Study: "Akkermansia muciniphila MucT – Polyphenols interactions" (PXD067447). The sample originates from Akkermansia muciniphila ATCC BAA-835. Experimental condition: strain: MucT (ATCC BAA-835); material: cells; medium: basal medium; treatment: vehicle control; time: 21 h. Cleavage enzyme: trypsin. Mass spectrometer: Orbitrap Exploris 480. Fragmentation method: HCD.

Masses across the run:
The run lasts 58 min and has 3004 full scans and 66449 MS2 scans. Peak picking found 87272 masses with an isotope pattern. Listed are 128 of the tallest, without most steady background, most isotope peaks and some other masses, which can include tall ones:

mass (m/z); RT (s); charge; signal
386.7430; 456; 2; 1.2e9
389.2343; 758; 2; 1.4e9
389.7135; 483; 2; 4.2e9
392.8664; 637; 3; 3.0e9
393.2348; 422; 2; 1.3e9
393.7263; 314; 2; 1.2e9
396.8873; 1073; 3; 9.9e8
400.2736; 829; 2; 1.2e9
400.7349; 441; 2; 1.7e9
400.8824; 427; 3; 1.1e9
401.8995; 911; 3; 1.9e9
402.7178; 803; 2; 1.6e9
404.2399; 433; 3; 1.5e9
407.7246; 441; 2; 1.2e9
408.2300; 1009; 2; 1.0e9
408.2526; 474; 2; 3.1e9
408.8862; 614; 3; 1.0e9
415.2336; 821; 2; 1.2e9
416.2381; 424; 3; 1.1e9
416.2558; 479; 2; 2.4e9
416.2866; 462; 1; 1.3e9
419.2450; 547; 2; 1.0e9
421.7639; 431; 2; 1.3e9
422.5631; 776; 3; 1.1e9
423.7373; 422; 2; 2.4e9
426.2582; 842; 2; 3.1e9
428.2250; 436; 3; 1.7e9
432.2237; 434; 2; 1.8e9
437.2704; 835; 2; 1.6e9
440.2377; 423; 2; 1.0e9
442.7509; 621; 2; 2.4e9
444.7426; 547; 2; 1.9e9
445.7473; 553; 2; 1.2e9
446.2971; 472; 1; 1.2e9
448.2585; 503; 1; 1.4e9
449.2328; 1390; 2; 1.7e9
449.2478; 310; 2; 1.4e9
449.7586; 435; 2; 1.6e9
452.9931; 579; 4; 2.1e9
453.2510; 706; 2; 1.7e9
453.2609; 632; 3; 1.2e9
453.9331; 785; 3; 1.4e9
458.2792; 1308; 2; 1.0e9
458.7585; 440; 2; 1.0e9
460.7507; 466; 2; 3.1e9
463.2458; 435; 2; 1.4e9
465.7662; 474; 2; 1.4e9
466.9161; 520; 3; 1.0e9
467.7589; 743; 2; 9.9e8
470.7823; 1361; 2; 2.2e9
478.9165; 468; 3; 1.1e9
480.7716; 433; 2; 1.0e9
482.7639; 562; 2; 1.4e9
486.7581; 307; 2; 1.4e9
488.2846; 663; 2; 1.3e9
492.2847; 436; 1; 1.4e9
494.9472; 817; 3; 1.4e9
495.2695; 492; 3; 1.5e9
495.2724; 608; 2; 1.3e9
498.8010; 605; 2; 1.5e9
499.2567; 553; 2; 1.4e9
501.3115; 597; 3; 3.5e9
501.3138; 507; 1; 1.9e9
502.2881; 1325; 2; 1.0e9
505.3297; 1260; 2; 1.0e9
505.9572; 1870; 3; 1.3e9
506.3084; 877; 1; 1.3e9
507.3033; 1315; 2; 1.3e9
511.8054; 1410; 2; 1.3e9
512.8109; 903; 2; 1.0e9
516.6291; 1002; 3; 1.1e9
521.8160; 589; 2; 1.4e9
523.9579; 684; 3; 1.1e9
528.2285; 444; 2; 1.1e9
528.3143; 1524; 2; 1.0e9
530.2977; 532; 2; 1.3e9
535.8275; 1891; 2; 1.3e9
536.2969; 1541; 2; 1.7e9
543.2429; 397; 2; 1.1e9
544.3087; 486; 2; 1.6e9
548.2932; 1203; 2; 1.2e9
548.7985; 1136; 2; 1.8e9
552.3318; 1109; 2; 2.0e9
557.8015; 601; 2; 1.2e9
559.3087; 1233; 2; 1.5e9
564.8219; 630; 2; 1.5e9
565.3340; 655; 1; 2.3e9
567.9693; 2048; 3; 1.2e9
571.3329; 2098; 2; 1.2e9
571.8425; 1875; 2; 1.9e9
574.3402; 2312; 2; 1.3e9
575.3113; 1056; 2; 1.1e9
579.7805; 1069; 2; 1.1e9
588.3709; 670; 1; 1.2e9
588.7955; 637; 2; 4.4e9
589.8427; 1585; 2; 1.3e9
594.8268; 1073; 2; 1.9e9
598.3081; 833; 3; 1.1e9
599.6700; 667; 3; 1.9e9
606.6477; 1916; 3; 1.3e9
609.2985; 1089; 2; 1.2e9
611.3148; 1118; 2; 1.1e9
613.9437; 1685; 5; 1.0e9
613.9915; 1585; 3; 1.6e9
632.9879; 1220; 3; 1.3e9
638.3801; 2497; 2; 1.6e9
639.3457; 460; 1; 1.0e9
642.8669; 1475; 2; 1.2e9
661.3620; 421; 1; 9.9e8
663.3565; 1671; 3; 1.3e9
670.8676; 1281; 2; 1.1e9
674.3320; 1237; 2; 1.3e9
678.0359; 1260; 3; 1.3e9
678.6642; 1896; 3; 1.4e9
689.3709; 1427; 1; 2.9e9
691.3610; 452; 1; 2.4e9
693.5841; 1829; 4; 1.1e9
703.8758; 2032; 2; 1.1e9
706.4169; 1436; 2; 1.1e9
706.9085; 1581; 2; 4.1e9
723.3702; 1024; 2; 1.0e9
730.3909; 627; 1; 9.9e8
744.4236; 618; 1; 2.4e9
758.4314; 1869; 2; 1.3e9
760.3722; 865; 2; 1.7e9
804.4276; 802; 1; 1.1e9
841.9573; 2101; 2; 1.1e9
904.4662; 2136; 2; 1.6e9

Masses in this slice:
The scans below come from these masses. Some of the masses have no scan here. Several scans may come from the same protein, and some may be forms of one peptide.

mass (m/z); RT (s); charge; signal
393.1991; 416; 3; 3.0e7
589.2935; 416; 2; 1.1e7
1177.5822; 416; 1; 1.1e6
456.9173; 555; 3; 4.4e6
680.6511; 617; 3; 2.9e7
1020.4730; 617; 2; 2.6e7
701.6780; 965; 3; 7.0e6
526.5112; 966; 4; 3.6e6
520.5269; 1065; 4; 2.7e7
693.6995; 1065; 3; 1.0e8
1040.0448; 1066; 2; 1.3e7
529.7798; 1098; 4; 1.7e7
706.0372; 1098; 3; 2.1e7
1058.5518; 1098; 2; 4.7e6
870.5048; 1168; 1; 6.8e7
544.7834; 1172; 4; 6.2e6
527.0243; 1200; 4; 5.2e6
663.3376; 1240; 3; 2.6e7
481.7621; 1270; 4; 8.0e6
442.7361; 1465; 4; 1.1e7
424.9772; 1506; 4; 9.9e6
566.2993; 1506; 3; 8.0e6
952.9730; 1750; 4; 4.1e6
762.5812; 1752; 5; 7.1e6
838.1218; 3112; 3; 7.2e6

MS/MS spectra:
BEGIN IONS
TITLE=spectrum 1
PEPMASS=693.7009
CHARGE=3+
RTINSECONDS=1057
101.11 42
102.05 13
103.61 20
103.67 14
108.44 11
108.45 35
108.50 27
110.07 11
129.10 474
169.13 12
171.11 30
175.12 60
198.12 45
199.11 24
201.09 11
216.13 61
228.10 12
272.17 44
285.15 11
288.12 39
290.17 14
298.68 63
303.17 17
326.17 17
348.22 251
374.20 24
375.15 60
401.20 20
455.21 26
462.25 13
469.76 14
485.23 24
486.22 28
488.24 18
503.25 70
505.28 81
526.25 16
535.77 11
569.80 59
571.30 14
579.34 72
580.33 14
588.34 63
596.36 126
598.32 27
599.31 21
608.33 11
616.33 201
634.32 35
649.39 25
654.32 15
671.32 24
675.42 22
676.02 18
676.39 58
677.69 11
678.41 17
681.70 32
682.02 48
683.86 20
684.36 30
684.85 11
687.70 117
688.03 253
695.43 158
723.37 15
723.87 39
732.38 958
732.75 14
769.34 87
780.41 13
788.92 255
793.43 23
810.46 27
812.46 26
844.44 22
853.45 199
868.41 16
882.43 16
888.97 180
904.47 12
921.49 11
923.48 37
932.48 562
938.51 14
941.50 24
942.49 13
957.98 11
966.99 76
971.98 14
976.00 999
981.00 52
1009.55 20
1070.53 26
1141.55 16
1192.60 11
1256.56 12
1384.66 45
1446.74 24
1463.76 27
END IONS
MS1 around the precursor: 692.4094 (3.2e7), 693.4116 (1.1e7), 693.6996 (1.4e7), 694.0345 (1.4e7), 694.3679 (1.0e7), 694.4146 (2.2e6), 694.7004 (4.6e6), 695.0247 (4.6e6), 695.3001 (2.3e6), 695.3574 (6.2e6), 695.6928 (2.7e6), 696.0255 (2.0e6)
Fragment ions: 101.11 a1, 102.05 imm E, 175.12 y1, 198.12 b2-H2O, 199.11 b2-NH3, 201.09 int AE, 216.13 b2, 272.17 y2, 285.15 b3-H2O, 288.12 int SAE, 290.17 y5-NH3 2+, 298.68 y5 2+, 303.17 b3, 326.17 int PVE, 348.22 y6 2+, 374.20 b4, 375.15 int SSAE, 401.20 int SAEI, 455.21 int PVEE, 469.76 y8 2+, 485.23 b5-H2O, 486.22 b5-NH3, 503.25 b5, 505.28 y9 2+, 526.25 int PVEEA, 535.77 b10 2+, 569.80 y10 2+, 579.34 y5-NH3, 588.34 a6, 596.36 y5, 598.32 b6-H2O, 599.31 b6-NH3, 616.33 b6, 634.32 y11 2+, 678.41 y6-NH3, 683.86 y12 2+, 684.36 y12 2+ 13C, 687.70 p-H2O 3+, 688.03 p-NH3 3+, 695.43 y6, 723.87 y13-NH3 2+, 732.38 y13 2+, 780.41 y14-NH3 2+, 788.92 y14 2+, 793.43 y7-NH3, 810.46 y7, 812.46 b8, 844.44 y15-H2O 2+, 853.45 y15 2+, 888.97 y16 2+, 904.47 b17 2+, 921.49 y8-NH3, 923.48 b9-H2O, 932.48 y17 2+, 938.51 y8, 966.99 y18-H2O 2+, 976.00 y18 2+, 1009.55 y9, 1070.53 b10, 1384.66 b13, 1446.74 y13-NH3, 1463.76 y13
Rank 1: KSSAEIPVEEAQDVPARPR (0.99)
Protein: Transcription termination factor Rho (rho, B2UQ10)

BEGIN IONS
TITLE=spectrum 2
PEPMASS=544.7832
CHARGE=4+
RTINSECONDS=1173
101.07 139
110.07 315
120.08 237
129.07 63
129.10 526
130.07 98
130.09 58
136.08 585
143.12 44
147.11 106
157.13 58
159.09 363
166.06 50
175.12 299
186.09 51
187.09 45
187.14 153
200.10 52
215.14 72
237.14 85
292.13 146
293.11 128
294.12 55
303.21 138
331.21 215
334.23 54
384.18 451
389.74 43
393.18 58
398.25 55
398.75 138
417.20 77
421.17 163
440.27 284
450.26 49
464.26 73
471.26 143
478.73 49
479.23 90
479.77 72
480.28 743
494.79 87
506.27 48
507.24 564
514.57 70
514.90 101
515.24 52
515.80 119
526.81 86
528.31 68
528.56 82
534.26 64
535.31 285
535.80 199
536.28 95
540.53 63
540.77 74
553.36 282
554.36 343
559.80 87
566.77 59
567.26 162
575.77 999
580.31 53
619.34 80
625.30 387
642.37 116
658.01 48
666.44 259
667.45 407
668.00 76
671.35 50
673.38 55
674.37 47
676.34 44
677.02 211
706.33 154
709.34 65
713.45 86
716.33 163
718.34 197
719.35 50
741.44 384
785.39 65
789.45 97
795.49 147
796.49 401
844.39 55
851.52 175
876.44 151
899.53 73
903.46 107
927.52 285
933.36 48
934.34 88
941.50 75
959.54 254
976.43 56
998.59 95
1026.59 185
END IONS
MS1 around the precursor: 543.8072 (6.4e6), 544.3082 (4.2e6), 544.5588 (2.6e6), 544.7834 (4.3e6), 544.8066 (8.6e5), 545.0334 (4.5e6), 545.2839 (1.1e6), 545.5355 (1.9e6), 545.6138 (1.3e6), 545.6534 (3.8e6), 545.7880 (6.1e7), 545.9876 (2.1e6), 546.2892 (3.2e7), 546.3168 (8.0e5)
Fragment ions: 101.07 imm Q, 110.07 imm H, 120.08 imm F, 159.09 imm W, 175.12 y1, 187.09 b2-H2O, 384.18 y9 3+, 417.20 y10 3+, 464.26 b8 2+, 478.73 y7 2+, 479.23 y11 3+, 507.24 y8 2+, 540.53 p-NH3 4+, 566.77 y9-H2O 2+, 567.26 y9-NH3 2+, 575.77 y9 2+, 625.30 y10 2+, 642.37 b6, 658.01 y16 3+, 668.00 b17 3+, 677.02 y17 3+, 713.45 a7, 718.34 y11 2+, 741.44 b7, 899.53 a8, 927.52 b8, 998.59 a9, 1026.59 b9
Rank 1: FGLRPAVWVHGQAC(+71.04)RHDR (0.65) / another sequence or form (0.35)
Protein: Transcription termination factor Rho (rho, B2UQ10), if the peptide is right

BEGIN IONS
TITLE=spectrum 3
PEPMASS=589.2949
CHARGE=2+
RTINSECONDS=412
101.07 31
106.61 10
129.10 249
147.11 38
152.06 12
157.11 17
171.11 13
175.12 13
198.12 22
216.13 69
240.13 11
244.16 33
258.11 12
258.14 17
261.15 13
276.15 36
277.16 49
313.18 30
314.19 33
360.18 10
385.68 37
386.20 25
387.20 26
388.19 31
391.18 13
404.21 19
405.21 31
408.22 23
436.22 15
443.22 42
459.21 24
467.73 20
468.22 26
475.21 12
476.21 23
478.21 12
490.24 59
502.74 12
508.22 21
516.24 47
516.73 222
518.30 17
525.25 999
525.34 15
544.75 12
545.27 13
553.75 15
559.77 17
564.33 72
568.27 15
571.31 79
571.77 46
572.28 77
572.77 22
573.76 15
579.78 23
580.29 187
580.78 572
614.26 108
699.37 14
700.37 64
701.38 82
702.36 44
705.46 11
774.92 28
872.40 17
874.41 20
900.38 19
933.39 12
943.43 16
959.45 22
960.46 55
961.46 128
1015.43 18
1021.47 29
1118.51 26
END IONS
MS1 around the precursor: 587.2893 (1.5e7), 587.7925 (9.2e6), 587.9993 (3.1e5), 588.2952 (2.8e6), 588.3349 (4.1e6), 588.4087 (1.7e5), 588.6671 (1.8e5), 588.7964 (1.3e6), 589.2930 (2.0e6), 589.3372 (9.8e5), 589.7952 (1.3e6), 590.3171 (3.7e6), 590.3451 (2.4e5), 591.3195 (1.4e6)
Fragment ions: 129.10 y1-H2O, 147.11 y1, 261.15 y2, 385.68 b6 2+, 388.19 y6-H2O 2+, 408.22 y3, 459.21 b7 2+, 502.74 y8-NH3 2+, 516.24 b8 2+, 564.33 y4, 580.29 p-H2O 2+, 580.78 p-NH3 2+, 614.26 b5, 900.38 b7-NH3, 1021.47 y8
Rank 1: RNNNDRFNK (0.99)
Protein: Transcription termination factor Rho (rho, B2UQ10)

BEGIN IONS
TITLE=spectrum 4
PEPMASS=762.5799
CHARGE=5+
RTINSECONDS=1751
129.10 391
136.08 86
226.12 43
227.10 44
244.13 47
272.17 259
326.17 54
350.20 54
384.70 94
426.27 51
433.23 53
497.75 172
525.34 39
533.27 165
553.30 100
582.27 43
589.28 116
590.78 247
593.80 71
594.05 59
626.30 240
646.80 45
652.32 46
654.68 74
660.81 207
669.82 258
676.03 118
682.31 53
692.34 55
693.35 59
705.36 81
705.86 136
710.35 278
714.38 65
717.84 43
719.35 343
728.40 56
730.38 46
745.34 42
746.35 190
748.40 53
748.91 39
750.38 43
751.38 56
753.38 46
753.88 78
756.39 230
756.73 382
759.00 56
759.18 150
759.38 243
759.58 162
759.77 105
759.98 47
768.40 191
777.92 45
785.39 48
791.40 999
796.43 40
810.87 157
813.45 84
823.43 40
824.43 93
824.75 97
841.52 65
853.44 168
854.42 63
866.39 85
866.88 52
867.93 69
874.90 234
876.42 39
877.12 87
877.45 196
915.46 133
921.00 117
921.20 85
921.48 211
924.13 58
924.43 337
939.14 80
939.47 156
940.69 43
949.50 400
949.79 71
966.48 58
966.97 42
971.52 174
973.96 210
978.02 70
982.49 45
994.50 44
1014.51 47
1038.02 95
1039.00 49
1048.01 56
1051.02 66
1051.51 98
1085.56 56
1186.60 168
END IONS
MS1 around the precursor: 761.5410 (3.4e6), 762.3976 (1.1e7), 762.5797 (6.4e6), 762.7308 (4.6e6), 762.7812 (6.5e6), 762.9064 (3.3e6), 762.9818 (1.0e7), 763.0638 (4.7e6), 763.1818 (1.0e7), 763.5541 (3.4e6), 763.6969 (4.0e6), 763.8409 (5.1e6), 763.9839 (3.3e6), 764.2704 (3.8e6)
Fragment ions: 227.10 int EP, 272.17 y2, 350.20 y6 2+, 384.70 b6 2+, 426.27 int PSIK, 433.23 b7 2+, 497.75 b8 2+, 533.27 b9 2+, 582.27 b10-NH3 2+, 589.28 y10 2+, 590.78 b10 2+, 626.30 b11 2+, 646.80 y11 2+, 654.68 b18 3+, 660.81 b12-H2O 2+, 669.82 b12 2+, 682.31 y12 2+, 692.34 y19 3+, 710.35 b13-H2O 2+, 717.84 y13 2+, 719.35 b13 2+, 746.35 y14 2+, 750.38 b6-H2O, 751.38 b6-NH3, 759.18 p-NH3 5+, 759.38 p-NH3 5+ 13C, 759.58 p-NH3 5+ 13C2, 759.77 p-NH3 5+ 13C3, 768.40 b6, 791.40 y22 3+, 810.87 y15 2+, 824.43 y23 3+, 853.44 y24 3+, 866.39 y16-NH3 2+, 867.93 b16 2+, 874.90 y16 2+, 877.12 y25 3+, 877.45 y25 3+ 13C, 915.46 y26 3+, 924.43 y17 2+, 939.14 y27 3+, 939.47 y27 3+ 13C, 973.96 y18 2+, 994.50 b8, 1014.51 y29 3+, 1038.02 y19 2+, 1085.56 y20-H2O 2+, 1186.60 y22 2+
Rank 1: KPREQEPEADASVPSIKVVQEGAADFSEDAAREPR (0.99)
Protein: Transcription termination factor Rho (rho, B2UQ10)

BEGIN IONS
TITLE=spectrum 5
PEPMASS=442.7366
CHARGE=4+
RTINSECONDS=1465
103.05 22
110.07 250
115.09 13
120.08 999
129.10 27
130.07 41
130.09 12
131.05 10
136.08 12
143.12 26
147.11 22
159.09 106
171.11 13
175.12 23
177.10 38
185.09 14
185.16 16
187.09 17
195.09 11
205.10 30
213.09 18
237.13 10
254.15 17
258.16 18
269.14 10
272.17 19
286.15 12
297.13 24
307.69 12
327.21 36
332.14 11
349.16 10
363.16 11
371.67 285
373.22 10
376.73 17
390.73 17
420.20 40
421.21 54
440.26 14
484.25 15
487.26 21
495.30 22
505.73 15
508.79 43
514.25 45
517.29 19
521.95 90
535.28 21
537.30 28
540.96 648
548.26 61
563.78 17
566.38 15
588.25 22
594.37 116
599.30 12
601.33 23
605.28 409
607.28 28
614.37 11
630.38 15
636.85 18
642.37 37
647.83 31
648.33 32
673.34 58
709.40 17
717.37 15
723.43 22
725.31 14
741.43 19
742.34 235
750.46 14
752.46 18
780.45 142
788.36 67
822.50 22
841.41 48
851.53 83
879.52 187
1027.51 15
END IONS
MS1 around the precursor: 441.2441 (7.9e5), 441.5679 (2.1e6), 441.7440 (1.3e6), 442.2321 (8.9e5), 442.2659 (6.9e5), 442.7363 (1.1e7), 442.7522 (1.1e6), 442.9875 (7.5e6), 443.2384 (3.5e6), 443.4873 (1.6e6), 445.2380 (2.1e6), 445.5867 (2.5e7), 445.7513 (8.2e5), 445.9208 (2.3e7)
Fragment ions: 110.07 imm H, 120.08 imm F, 143.12 int GL-CO, 159.09 imm W, 171.11 int GL, 175.12 y1, 177.10 a2, 187.09 b2-H2O, 195.09 int HG, 205.10 b2, 237.13 int VH, 258.16 int VW-CO, 286.15 int VW, 327.21 int GLR, 332.14 y2-NH3, 349.16 y2, 363.16 y6-NH3 2+, 371.67 y6 2+, 420.20 y3, 421.21 y7 2+, 484.25 y12 3+, 505.73 y8-NH3 2+, 514.25 y8 2+, 521.95 y13 3+, 540.96 y14 3+, 548.26 y4, 563.78 y9 2+, 588.25 y5-NH3, 599.30 y10 2+, 605.28 y5, 642.37 b6, 647.83 y11 2+, 648.33 y11 2+ 13C, 717.37 y12-NH3 2+, 723.43 b7-H2O, 725.31 y6-NH3, 741.43 b7, 742.34 y6, 841.41 y7
Rank 1: FGLRPAVWVHGQAC(+71.04)R (0.90)
Protein: Transcription termination factor Rho (rho, B2UQ10)

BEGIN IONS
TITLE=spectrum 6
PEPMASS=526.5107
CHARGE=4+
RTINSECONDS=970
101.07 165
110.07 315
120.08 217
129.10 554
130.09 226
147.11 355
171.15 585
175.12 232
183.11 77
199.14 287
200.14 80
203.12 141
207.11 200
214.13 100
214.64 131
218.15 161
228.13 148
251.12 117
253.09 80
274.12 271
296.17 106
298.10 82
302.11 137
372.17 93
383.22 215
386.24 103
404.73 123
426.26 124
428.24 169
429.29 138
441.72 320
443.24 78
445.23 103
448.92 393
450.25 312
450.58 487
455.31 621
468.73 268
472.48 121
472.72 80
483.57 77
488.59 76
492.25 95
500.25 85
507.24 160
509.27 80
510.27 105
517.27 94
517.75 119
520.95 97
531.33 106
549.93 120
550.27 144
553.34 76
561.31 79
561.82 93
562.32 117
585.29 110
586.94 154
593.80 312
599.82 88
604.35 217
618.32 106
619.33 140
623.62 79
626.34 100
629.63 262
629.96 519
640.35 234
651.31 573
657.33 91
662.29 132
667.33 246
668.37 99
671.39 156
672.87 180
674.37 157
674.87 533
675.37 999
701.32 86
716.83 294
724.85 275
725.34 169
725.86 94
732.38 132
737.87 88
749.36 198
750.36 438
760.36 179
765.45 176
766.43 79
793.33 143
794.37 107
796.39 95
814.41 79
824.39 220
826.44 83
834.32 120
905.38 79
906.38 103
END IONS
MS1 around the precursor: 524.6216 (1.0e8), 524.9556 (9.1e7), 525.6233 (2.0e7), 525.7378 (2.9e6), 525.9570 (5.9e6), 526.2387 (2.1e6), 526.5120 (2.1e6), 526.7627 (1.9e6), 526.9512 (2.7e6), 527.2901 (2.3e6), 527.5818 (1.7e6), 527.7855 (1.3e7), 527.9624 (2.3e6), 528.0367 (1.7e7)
Fragment ions: 101.07 imm Q, 120.08 imm F, 171.15 a2, 175.12 y1, 199.14 b2, 214.64 y3 2+, 445.23 y11 3+, 483.57 y12 3+, 507.24 y13 3+, 549.93 y15 3+, 585.29 y10-NH3 2+, 593.80 y10 2+, 667.33 y11 2+, 724.85 y12 2+, 760.36 y13 2+, 824.39 y15 2+
Rank 1: VVQEGAADFSEDAAREPRR (0.90)
Protein: Transcription termination factor Rho (rho, B2UQ10)

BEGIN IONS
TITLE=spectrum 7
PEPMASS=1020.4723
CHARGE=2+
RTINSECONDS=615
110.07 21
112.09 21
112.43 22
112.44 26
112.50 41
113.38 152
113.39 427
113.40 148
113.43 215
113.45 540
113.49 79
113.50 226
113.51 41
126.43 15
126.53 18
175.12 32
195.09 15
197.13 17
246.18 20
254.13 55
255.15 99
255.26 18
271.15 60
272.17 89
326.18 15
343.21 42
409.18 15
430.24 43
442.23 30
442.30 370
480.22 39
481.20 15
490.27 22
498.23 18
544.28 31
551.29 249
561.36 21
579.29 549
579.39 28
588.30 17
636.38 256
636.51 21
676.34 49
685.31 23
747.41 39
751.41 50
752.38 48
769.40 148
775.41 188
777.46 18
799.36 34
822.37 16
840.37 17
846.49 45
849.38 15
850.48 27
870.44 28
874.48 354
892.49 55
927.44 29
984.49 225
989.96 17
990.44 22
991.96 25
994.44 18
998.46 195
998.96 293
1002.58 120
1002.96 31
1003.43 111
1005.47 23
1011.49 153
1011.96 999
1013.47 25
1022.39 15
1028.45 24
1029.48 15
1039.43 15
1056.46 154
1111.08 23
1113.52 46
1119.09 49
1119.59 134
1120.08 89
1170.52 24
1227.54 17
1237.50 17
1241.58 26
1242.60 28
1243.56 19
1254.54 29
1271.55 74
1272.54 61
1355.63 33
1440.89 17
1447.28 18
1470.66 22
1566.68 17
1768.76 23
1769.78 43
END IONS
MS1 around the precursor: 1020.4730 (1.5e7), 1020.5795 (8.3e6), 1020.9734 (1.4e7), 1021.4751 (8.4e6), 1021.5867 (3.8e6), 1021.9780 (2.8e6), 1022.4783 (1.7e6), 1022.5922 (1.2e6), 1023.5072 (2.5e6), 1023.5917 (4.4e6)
Fragment ions: 112.09 imm R-NH3, 175.12 y1, 254.13 b2-NH3, 255.15 y2-NH3, 271.15 b2, 272.17 y2, 326.18 y3-NH3, 343.21 y3, 430.24 y4, 498.23 int PQNSA, 544.28 y5, 685.31 b5, 752.38 y7-NH3, 769.40 y7, 799.36 b6, 840.37 b15-H2O 2+, 849.38 b15 2+, 870.44 y8, 984.49 y10, 1011.96 p-NH3 2+, 1039.43 b8-NH3, 1056.46 b8, 1113.52 y11, 1170.52 b10, 1241.58 y12, 1242.60 y12 13C, 1243.56 a11, 1254.54 b11-NH3, 1271.55 b11, 1355.63 y13, 1566.68 y15-NH3, 1768.76 b16, 1769.78 y16
Rank 1: NRWNNNQEGGTPQNSAPR (0.99)
Protein: Transcription termination factor Rho (rho, B2UQ10)

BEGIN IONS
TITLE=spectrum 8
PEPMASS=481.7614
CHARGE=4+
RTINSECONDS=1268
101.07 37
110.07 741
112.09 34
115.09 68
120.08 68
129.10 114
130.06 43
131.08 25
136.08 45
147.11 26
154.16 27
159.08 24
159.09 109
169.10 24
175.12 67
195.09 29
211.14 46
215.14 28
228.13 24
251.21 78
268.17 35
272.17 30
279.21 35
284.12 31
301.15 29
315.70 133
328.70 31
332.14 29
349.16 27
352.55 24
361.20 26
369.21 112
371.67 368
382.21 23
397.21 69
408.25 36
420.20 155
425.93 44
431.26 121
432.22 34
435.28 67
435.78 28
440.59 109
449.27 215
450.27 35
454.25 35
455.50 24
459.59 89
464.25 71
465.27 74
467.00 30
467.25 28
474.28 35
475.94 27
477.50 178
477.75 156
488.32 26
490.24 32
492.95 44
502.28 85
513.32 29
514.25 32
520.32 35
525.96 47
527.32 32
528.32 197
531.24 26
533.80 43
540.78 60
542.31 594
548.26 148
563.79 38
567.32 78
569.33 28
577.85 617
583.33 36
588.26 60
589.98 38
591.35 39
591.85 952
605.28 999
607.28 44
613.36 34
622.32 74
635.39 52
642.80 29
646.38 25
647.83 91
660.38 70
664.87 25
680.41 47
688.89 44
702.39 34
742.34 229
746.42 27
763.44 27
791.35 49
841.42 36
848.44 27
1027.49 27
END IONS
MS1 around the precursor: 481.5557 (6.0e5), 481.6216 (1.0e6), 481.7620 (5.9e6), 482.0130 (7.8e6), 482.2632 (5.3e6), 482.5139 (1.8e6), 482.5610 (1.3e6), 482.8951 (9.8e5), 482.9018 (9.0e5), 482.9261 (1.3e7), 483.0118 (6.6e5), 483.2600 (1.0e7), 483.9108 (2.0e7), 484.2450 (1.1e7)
Relative to scan 5, the neutral mass is about 156.10 Da heavier. Shared peaks include that scan's y4, y5, y6, y6 2+, y7, y8 2+, y9 2+ and y11 2+. Moved by the same mass: that scan's b2 to 361.20 (b3 here).
Fragment ions: 101.07 imm Q, 110.07 imm H, 112.09 imm R-NH3, 120.08 imm F, 159.09 imm W, 169.10 int PA, 175.12 y1, 195.09 int HG, 268.17 int PAV, 315.70 b5 2+, 332.14 y2-NH3, 349.16 y2, 361.20 b3, 371.67 y6 2+, 420.20 y3, 432.22 y11 3+, 440.59 b11 3+, 449.27 b8 2+, 454.25 int PAVW, 459.59 b12 3+, 474.28 b4, 477.50 p-NH3 4+, 477.75 p-NH3 4+ 13C, 502.28 b13 3+, 514.25 y8 2+, 525.96 b14 3+, 531.24 y4-NH3, 533.80 b9-NH3 2+, 542.31 b9 2+, 548.26 y4, 563.79 y9 2+, 583.33 b10-NH3 2+, 588.26 y5-NH3, 589.98 y15 3+, 591.85 b10 2+, 605.28 y5, 613.36 b5-NH3, 647.83 y11 2+, 660.38 b11 2+, 688.89 b12 2+, 742.34 y6, 841.42 y7, 1027.49 y8
Rank 1: RFGLRPAVWVHGQAC(+71.04)R (0.90)
Protein: Transcription termination factor Rho (rho, B2UQ10)

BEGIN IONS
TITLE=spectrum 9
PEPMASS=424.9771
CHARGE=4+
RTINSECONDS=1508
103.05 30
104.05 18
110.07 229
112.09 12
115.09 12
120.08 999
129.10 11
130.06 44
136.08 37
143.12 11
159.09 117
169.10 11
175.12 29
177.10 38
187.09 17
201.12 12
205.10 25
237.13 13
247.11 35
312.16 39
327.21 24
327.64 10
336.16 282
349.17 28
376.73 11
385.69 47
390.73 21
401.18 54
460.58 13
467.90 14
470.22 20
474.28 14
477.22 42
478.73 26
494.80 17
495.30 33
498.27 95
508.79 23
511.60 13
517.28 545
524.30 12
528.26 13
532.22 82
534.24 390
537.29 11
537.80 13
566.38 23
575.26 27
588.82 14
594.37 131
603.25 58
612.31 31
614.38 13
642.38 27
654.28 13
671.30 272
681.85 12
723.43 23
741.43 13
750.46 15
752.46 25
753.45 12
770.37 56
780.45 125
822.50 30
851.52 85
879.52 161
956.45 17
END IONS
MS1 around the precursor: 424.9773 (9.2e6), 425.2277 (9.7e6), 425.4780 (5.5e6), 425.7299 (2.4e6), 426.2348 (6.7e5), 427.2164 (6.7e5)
Against scan 5, the neutral mass is about 71.04 Da lighter. Recurring here: that scan's b2, b7 and y1. Moved by the same mass, divided by the ion's charge: that scan's y3 to 349.17, y4 to 477.22, y5 to 534.24, y6 to 671.30, y6 2+ to 336.16.
Fragment ions: 110.07 imm H, 112.09 imm R-NH3, 120.08 imm F, 159.09 imm W, 169.10 int PA, 175.12 y1, 177.10 a2, 187.09 b2-H2O, 205.10 b2, 237.13 int VH, 327.21 int GLR, 327.64 y6-NH3 2+, 336.16 y6 2+, 349.17 y3, 385.69 y7 2+, 460.58 y12 3+, 470.22 y8-NH3 2+, 474.28 b4, 477.22 y4, 478.73 y8 2+, 498.27 y13 3+, 517.28 y14 3+, 528.26 y9 2+, 534.24 y5, 612.31 y11 2+, 654.28 y6-NH3, 671.30 y6, 681.85 y12-NH3 2+, 723.43 b7-H2O, 741.43 b7, 770.37 y7, 956.45 y8
Rank 1: FGLRPAVWVHGQACR (0.99)
Protein: Transcription termination factor Rho (rho, B2UQ10)

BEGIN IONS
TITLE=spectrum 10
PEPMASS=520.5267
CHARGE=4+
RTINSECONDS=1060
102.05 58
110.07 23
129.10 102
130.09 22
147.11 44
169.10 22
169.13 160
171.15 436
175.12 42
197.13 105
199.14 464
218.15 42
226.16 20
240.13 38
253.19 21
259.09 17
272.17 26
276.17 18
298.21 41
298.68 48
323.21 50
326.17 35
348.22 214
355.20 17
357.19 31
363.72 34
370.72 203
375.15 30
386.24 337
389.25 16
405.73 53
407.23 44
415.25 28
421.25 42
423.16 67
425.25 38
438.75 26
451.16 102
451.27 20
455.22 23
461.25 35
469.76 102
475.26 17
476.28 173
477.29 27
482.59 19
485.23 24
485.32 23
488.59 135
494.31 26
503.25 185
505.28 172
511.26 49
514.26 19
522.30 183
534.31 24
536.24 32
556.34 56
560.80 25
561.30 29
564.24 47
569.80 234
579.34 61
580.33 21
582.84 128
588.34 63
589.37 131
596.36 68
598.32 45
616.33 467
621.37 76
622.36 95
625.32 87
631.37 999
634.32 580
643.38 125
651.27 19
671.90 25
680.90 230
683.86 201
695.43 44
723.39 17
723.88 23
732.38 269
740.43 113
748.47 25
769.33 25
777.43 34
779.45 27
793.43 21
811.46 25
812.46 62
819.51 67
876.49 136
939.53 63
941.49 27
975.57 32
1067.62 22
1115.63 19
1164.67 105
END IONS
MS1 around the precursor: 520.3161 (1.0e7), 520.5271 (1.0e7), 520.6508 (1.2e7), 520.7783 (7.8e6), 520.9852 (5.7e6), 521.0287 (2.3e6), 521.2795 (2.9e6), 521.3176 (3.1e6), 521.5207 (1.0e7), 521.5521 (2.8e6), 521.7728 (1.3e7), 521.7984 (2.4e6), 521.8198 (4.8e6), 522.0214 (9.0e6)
Same neutral mass as scan 1, at another charge and at about the same time. Shared peaks include scan 1's y6, y6 2+, y8 2+, y9 2+, y10 2+, y11 2+, y12 2+ and y13 2+.
Fragment ions: 102.05 imm E, 175.12 y1, 272.17 y2, 298.68 y5 2+, 326.17 int PVE, 348.22 y6 2+, 357.19 b7 2+, 375.15 int SSAE, 405.73 y7 2+, 455.22 int PVEE, 461.25 y8-NH3 2+, 469.76 y8 2+, 488.59 y13 3+, 503.25 b5, 505.28 y9 2+, 560.80 y10-H2O 2+, 569.80 y10 2+, 579.34 y5-NH3, 588.34 a6, 596.36 y5, 598.32 b6-H2O, 616.33 b6, 625.32 y11-H2O 2+, 634.32 y11 2+, 683.86 y12 2+, 695.43 y6, 732.38 y13 2+, 793.43 y7-NH3, 812.46 b8, 941.49 b9
Rank 1: KSSAEIPVEEAQDVPARPR (0.99)
Protein: Transcription termination factor Rho (rho, B2UQ10)
Probably mixed in: VVVPPKGAAPSAVPAAK, charge 3, m/z 520.32; its peaks: 147.11 y1, 199.14 b2, 218.15 y2, 298.21 b3, 386.24 y4, 556.34 y6, 643.38 y7, 740.43 y8, 748.47 b8, 811.46 y9, 819.51 b9, 939.53 y11, 1067.62 y12, 1164.67 y13

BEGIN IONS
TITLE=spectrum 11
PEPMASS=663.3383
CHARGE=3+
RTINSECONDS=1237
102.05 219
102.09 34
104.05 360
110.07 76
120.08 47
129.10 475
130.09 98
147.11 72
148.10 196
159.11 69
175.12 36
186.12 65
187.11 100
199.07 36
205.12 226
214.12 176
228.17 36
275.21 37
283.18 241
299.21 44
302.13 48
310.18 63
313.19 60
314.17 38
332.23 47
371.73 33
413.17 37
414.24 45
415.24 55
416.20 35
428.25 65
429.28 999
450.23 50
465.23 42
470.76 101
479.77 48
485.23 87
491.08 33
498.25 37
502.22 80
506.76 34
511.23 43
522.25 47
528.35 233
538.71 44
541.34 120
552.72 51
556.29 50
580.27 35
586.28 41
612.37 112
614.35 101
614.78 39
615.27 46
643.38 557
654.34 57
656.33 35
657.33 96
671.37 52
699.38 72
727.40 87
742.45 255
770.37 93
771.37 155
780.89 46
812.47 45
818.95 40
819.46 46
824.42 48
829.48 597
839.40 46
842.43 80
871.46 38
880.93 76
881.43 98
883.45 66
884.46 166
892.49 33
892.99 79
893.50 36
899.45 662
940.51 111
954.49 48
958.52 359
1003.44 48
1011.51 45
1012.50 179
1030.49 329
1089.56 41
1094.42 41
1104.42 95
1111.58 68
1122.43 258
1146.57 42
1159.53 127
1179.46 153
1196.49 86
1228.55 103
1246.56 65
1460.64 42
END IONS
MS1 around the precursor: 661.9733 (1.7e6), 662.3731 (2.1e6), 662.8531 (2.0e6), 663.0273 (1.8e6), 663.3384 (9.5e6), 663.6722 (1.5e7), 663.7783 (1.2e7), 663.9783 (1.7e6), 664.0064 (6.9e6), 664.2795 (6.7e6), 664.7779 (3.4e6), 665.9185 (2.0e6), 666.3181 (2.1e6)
Fragment ions: 102.05 imm E, 104.05 imm M, 129.10 y1-H2O, 130.09 y1-NH3, 147.11 y1, 159.11 int SV-CO, 186.12 int GK, 187.11 int SV, 228.17 b2, 275.21 y2, 283.18 int PGK, 299.21 b3, 302.13 int SVD, 313.19 y6-H2O 2+, 314.17 int AEL, 332.23 y3, 371.73 y7 2+, 415.24 y8 2+, 428.25 b4, 429.28 y4, 450.23 b9 2+, 470.76 y9-H2O 2+, 479.77 y9 2+, 528.35 y5, 541.34 b5, 580.27 b11 2+, 612.37 b6, 614.78 b12-H2O 2+, 615.27 b12-NH3 2+, 643.38 y6, 657.33 p-H2O 3+, 727.40 b7, 742.45 y7, 780.89 y15 2+, 824.42 b8-H2O, 829.48 y8, 842.43 b8, 871.46 a9, 880.93 y17 2+, 881.43 b9-H2O, 899.45 b9, 940.51 y9-H2O, 958.52 y9, 1030.49 b10, 1089.56 y10, 1146.57 y11, 1159.53 b11, 1228.55 b12-H2O, 1246.56 b12
Rank 1: KVAELADDGMESVDVPGKK (0.99)
Protein: Transcription termination factor Rho (rho, B2UQ10)
Probably mixed in: VNVQINGTWHR, charge 2, m/z 662.35; its peaks: 175.12 y1, 214.12 b2, 656.33 y5, 770.37 y6, 883.45 y7, 1011.51 y8

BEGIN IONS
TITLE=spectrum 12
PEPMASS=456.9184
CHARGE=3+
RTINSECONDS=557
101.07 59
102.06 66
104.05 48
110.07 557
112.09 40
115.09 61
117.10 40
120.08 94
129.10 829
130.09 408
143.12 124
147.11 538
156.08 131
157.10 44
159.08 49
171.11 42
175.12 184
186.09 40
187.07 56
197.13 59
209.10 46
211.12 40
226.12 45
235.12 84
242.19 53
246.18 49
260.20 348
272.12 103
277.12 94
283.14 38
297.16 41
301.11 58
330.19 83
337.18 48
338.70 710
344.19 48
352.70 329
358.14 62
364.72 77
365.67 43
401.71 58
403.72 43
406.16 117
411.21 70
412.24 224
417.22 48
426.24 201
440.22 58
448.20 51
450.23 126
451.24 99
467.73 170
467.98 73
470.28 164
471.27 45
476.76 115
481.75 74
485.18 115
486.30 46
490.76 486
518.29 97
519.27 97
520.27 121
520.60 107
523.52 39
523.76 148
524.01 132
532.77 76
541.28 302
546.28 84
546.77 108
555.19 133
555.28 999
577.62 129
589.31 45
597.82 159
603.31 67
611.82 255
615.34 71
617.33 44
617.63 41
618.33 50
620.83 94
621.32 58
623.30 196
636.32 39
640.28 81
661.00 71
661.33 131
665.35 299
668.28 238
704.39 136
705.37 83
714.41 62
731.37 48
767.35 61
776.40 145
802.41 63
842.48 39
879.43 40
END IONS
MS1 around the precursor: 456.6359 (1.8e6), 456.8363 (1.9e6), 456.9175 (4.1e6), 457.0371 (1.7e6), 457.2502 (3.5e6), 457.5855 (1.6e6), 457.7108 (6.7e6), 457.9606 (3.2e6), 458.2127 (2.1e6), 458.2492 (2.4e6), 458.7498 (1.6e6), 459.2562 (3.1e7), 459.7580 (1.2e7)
Fragment ions: 102.06 imm E, 110.07 imm H, 112.09 imm R-NH3, 120.08 imm F, 129.10 y1-H2O, 130.09 y1-NH3, 147.11 y1, 211.12 b2-NH3, 235.12 int PH, 242.19 y2-H2O, 260.20 y2, 277.12 int FE, 344.19 b6-NH3 2+, 352.70 b6 2+, 401.71 y6 2+, 406.16 int FEE, 426.24 b7 2+, 450.23 y7 2+, 451.24 p-NH3 3+, 470.28 b4, 481.75 b8-H2O 2+, 490.76 b8 2+, 518.29 y4, 546.28 b9-H2O 2+, 546.77 b9-NH3 2+, 555.28 b9 2+, 603.31 b10-NH3 2+, 611.82 b10 2+, 665.35 y5, 704.39 b6, 802.41 y6
Rank 1: ARKNPHFEELK (0.99)
Protein: Transcription termination factor Rho (rho, B2UQ10)
Probably mixed in: HADCQIVK, charge 2, m/z 457.23; its peaks: 209.10 b2, 246.18 y2, 555.19 b5, 668.28 b6, 767.35 b7, 776.40 y7

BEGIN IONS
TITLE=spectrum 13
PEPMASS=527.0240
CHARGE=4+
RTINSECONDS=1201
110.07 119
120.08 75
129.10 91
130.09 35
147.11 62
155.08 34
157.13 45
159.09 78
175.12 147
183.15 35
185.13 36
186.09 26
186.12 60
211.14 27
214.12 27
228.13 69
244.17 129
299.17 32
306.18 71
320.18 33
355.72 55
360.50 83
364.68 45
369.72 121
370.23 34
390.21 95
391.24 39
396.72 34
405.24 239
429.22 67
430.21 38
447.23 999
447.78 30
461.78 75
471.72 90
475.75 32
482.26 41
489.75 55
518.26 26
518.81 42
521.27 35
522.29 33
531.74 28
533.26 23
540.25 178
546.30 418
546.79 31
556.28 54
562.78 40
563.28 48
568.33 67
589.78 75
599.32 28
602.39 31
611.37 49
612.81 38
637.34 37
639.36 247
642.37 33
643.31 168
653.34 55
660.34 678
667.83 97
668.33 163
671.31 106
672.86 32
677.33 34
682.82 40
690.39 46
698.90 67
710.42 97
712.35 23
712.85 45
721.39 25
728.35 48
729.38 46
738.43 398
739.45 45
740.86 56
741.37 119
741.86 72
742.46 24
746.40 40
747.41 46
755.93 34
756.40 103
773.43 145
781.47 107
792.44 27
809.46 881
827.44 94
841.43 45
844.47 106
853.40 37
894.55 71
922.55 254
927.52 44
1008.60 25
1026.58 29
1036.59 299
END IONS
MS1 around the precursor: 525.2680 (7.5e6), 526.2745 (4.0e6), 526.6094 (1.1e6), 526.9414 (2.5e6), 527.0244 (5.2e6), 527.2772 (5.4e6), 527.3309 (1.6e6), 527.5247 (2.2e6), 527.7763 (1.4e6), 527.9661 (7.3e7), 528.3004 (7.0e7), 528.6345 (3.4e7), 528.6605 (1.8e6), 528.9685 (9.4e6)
Relative to scan 9, the neutral mass is about 408.19 Da heavier. Shared peaks include that scan's y1. Shifted by that mass, divided by the ion's charge: that scan's y6 2+ to 540.25 (y9 2+ here), y7 2+ to 589.78 (y10 2+ here), y8 2+ to 682.82 (y11 2+ here), y14 3+ to 653.34 (y17 3+ here).
Fragment ions: 110.07 imm H, 120.08 imm F, 159.09 imm W, 175.12 y1, 360.50 y9 3+, 471.72 y8 2+, 531.74 y9-NH3 2+, 540.25 y9 2+, 589.78 y10 2+, 642.37 b6, 653.34 y17 3+, 682.82 y11 2+, 927.52 b8, 1026.58 b9
Rank 1: FGLRPAVWVHGQACRHDR (0.90)
Protein: Transcription termination factor Rho (rho, B2UQ10)
Probably mixed in: ANSRPIVALNVGSQR, charge 3, m/z 527.97; its peaks: 186.09 b2, 390.21 y3, 429.22 b4, 447.23 y4, 546.30 y5, 639.36 b6, 660.34 y6, 738.43 b7, 773.43 y7, 809.46 b8, 844.47 y8, 922.55 b9, 1036.59 b10

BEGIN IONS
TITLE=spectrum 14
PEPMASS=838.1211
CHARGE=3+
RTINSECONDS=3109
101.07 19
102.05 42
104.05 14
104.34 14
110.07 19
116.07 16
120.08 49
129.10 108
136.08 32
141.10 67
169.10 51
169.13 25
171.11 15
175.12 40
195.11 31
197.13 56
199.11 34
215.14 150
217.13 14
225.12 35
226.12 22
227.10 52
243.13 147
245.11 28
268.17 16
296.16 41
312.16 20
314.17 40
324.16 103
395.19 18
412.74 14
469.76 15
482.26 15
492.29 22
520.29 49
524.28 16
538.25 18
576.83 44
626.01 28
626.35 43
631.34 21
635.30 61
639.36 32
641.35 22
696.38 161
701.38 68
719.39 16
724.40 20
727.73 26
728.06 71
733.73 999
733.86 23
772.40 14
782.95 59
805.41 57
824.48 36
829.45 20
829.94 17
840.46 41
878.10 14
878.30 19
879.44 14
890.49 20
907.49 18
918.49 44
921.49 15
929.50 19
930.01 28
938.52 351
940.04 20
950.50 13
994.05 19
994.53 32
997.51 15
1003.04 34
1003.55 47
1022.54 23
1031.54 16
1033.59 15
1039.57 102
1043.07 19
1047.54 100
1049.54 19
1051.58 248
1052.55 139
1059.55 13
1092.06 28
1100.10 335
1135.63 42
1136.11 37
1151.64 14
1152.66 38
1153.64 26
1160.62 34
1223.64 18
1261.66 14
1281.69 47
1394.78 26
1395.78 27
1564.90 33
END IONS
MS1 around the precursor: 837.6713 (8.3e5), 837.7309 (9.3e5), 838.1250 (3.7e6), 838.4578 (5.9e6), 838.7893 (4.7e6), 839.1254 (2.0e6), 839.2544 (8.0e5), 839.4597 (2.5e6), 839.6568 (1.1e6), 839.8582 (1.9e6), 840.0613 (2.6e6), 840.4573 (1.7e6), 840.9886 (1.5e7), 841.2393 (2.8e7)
Fragment ions: 102.05 a1, 120.08 imm F, 141.10 int AP-CO, 169.10 int AP, 169.13 int PV-CO, 171.11 int GL, 175.12 y1, 195.11 int PP, 197.13 int PV, 199.11 int PE-CO, 215.14 a2, 225.12 b2-H2O, 227.10 int PE, 243.13 b2, 296.16 b3-H2O, 312.16 int PVD, 314.17 b3, 324.16 int PPE, 395.19 int APPE, 412.74 y7 2+, 469.76 y8 2+, 482.26 int PVDGL, 492.29 y4, 520.29 y9 2+, 538.25 int PEPVD, 576.83 y10 2+, 635.30 int PPEPVD, 639.36 y5, 641.35 y11 2+, 696.38 y6, 733.73 y20 3+, 782.95 y14 2+, 824.48 y7, 840.46 y15 2+, 921.49 y8-NH3, 929.50 y17-H2O 2+, 930.01 y17-NH3 2+, 938.52 y8, 994.05 y18-H2O 2+, 994.53 y18-NH3 2+, 1003.04 y18 2+, 1003.55 y18 2+ 13C, 1022.54 y9-NH3, 1039.57 y9, 1043.07 y19-NH3 2+, 1051.58 y19 2+, 1100.10 y20 2+, 1135.63 y21 2+, 1152.66 y10, 1160.62 b22-H2O 2+, 1281.69 y11, 1394.78 y12, 1395.78 y12 13C, 1564.90 y14
Rank 1: ELAPPEPVDGLLEITNKGFGFLR (0.99)
Protein: Transcription termination factor Rho (rho, B2UQ10)

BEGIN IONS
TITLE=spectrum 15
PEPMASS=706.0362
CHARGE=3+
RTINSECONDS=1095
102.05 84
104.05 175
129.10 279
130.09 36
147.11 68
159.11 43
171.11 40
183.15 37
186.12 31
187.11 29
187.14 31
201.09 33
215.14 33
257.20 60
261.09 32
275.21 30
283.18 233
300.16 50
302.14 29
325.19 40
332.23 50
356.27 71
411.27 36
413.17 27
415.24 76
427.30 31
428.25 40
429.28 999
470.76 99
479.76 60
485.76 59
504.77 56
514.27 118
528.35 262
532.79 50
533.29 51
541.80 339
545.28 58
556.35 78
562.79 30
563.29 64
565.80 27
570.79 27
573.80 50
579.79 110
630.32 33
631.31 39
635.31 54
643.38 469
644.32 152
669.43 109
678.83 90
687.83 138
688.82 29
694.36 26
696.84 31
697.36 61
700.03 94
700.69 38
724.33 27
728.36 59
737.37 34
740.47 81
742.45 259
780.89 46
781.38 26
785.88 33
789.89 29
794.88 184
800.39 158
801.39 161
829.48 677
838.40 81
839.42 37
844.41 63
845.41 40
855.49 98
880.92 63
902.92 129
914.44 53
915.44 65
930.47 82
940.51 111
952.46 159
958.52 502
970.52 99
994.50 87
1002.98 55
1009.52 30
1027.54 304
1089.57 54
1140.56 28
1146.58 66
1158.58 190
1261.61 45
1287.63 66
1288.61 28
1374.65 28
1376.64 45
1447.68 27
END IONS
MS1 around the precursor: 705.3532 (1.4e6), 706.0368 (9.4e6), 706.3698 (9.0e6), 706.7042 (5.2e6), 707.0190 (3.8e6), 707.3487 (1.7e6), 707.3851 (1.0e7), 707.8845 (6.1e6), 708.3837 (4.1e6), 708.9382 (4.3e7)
Relative to scan 11, the neutral mass is about 128.09 Da heavier. Recurring here: scan 11's y8, y8 2+, y9, y9 2+, y10, y11, y15 2+ and y17 2+. Shifted by that mass: scan 11's b2 to 356.27 (b3 here), b3 to 427.30 (b4 here), b4 to 556.35 (b5 here), b5 to 669.43 (b6 here), b6 to 740.47 (b7 here).
Fragment ions: 102.05 imm E, 104.05 imm M, 129.10 b2 2+, 130.09 y1-NH3, 147.11 y1, 159.11 int SV-CO, 171.11 int VA, 186.12 int GK, 187.11 int SV, 201.09 int AE, 257.20 b2, 261.09 int ME, 275.21 y2, 283.18 int PGK, 300.16 int VAE, 302.14 int SVD, 332.23 y3, 356.27 b3, 411.27 y4-H2O, 415.24 y8 2+, 427.30 b4, 428.25 b8 2+, 429.28 y4, 470.76 y9-H2O 2+, 479.76 y9 2+, 485.76 b9 2+, 514.27 b10 2+, 528.35 y5, 545.28 y10 2+, 556.35 b5, 570.79 b11-H2O 2+, 573.80 y11 2+, 579.79 b11 2+, 631.31 y12 2+, 635.31 b12-H2O 2+, 643.38 y6, 644.32 b12 2+, 669.43 b6, 678.83 b13-H2O 2+, 687.83 b13 2+, 688.82 y13 2+, 700.03 p-H2O 3+, 728.36 b14-H2O 2+, 737.37 b14 2+, 740.47 b7, 742.45 y7, 780.89 y15 2+, 785.88 b15-H2O 2+, 794.88 b15 2+, 829.48 y8, 844.41 b16 2+, 845.41 y16 2+, 855.49 b8, 880.92 y17 2+, 940.51 y9-H2O, 958.52 y9, 970.52 b9, 994.50 y19 2+, 1009.52 b10-H2O, 1027.54 b10, 1089.57 y10, 1146.58 y11, 1158.58 b11, 1261.61 y12, 1287.63 b12, 1374.65 b13, 1376.64 y13, 1447.68 y14
Rank 1: KKVAELADDGMESVDVPGKK (0.99)
Protein: Transcription termination factor Rho (rho, B2UQ10)

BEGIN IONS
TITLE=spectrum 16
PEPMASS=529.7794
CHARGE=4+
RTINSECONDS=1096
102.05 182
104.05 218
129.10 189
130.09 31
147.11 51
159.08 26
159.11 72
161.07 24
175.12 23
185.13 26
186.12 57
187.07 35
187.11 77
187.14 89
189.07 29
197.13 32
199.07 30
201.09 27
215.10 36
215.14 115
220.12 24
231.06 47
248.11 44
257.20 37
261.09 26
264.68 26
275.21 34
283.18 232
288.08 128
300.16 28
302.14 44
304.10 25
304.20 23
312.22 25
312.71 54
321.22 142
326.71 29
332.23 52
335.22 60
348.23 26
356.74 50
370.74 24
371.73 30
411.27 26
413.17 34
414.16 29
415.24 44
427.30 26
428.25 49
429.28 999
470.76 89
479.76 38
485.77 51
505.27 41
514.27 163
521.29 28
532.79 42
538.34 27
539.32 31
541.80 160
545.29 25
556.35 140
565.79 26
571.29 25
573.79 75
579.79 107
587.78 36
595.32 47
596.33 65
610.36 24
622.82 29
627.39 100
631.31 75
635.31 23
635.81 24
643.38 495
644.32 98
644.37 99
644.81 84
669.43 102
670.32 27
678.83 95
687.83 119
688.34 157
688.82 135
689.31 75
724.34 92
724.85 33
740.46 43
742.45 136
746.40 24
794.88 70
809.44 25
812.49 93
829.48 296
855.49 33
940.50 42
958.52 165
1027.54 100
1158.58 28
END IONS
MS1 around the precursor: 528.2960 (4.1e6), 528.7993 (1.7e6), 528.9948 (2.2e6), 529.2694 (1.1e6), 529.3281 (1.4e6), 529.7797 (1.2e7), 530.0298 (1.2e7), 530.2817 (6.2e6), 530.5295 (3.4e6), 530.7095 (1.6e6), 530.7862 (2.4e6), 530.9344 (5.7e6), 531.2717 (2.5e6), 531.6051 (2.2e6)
Same neutral mass as scan 15, at another charge and at about the same time. The peaks in common include that scan's y8, y8 2+, y9, y9 2+, y10 2+, y11 2+, y12 2+ and y13 2+.
Fragment ions: 102.05 imm E, 104.05 imm M, 129.10 b2 2+, 130.09 y1-NH3, 147.11 y1, 159.08 int AD-CO, 159.11 int SV-CO, 161.07 int GM-CO, 185.13 int LA, 186.12 int GK, 187.07 int AD, 187.11 int SV, 189.07 int GM, 197.13 int VP, 201.09 int AE, 215.10 int VD, 215.14 y4 2+, 231.06 int DD, 257.20 b2, 261.09 int ME, 264.68 y5 2+, 275.21 y2, 283.18 int PGK, 288.08 int DDG, 300.16 int VAE, 302.14 int SVD, 304.10 int DGM, 326.71 b6-NH3 2+, 332.23 y3, 335.22 b6 2+, 370.74 b7 2+, 371.73 y7 2+, 411.27 y4-H2O, 415.24 y8 2+, 427.30 b4, 428.25 b8 2+, 429.28 y4, 470.76 y9-H2O 2+, 479.76 y9 2+, 485.77 b9 2+, 505.27 b10-H2O 2+, 514.27 b10 2+, 538.34 b5-H2O, 539.32 b5-NH3, 545.29 y10 2+, 556.35 b5, 571.29 b11-NH3 2+, 573.79 y11 2+, 579.79 b11 2+, 631.31 y12 2+, 635.31 b12-H2O 2+, 635.81 b12-NH3 2+, 643.38 y6, 644.32 b12 2+, 669.43 b6, 678.83 b13-H2O 2+, 687.83 b13 2+, 688.82 y13 2+, 724.34 y14 2+, 740.46 b7, 742.45 y7, 794.88 b15 2+, 829.48 y8, 855.49 b8, 940.50 y9-H2O, 958.52 y9, 1027.54 b10, 1158.58 b11
Rank 1: KKVAELADDGMESVDVPGKK (0.99)
Protein: Transcription termination factor Rho (rho, B2UQ10)

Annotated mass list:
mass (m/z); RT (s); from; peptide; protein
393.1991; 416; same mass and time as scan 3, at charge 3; RNNNDRFNK; rho
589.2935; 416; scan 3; RNNNDRFNK; rho
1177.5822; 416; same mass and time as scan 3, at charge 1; RNNNDRFNK; rho
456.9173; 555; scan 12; ARKNPHFEELK; rho
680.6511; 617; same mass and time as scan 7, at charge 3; NRWNNNQEGGTPQNSAPR; rho
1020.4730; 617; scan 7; NRWNNNQEGGTPQNSAPR; rho
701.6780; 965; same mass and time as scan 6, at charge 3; VVQEGAADFSEDAAREPRR; rho
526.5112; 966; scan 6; VVQEGAADFSEDAAREPRR; rho
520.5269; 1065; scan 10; KSSAEIPVEEAQDVPARPR; rho
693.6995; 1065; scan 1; KSSAEIPVEEAQDVPARPR; rho
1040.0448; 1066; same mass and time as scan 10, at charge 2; KSSAEIPVEEAQDVPARPR; rho
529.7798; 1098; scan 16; KKVAELADDGMESVDVPGKK; rho
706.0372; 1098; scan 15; KKVAELADDGMESVDVPGKK; rho
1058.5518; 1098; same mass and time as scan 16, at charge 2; KKVAELADDGMESVDVPGKK; rho
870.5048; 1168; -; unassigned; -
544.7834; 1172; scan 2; FGLRPAVWVHGQAC(+71.04)RHDR (uncertain); rho, if the peptide is right
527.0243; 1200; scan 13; FGLRPAVWVHGQACRHDR; rho
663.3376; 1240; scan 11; KVAELADDGMESVDVPGKK; rho
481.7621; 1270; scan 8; RFGLRPAVWVHGQAC(+71.04)R; rho
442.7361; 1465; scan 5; FGLRPAVWVHGQAC(+71.04)R; rho
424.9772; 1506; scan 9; FGLRPAVWVHGQACR; rho
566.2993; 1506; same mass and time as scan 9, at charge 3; FGLRPAVWVHGQACR; rho
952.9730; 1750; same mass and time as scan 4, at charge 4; KPREQEPEADASVPSIKVVQEGAADFSEDAAREPR; rho
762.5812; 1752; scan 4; KPREQEPEADASVPSIKVVQEGAADFSEDAAREPR; rho
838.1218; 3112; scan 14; ELAPPEPVDGLLEITNKGFGFLR; rho

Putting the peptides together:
- Scans 1, 3, 4, 5, 6, 7, 8, 9, 10, 11, 12, 13, 14, 15 and 16: 12 peptides of Transcription termination factor Rho (rho, B2UQ10). These scans cover residues 61-80, 84-102, 191-226, 241-249, 269-309, 331-349 and 367-377 of its 659 residues. Scan 2 may belong here too.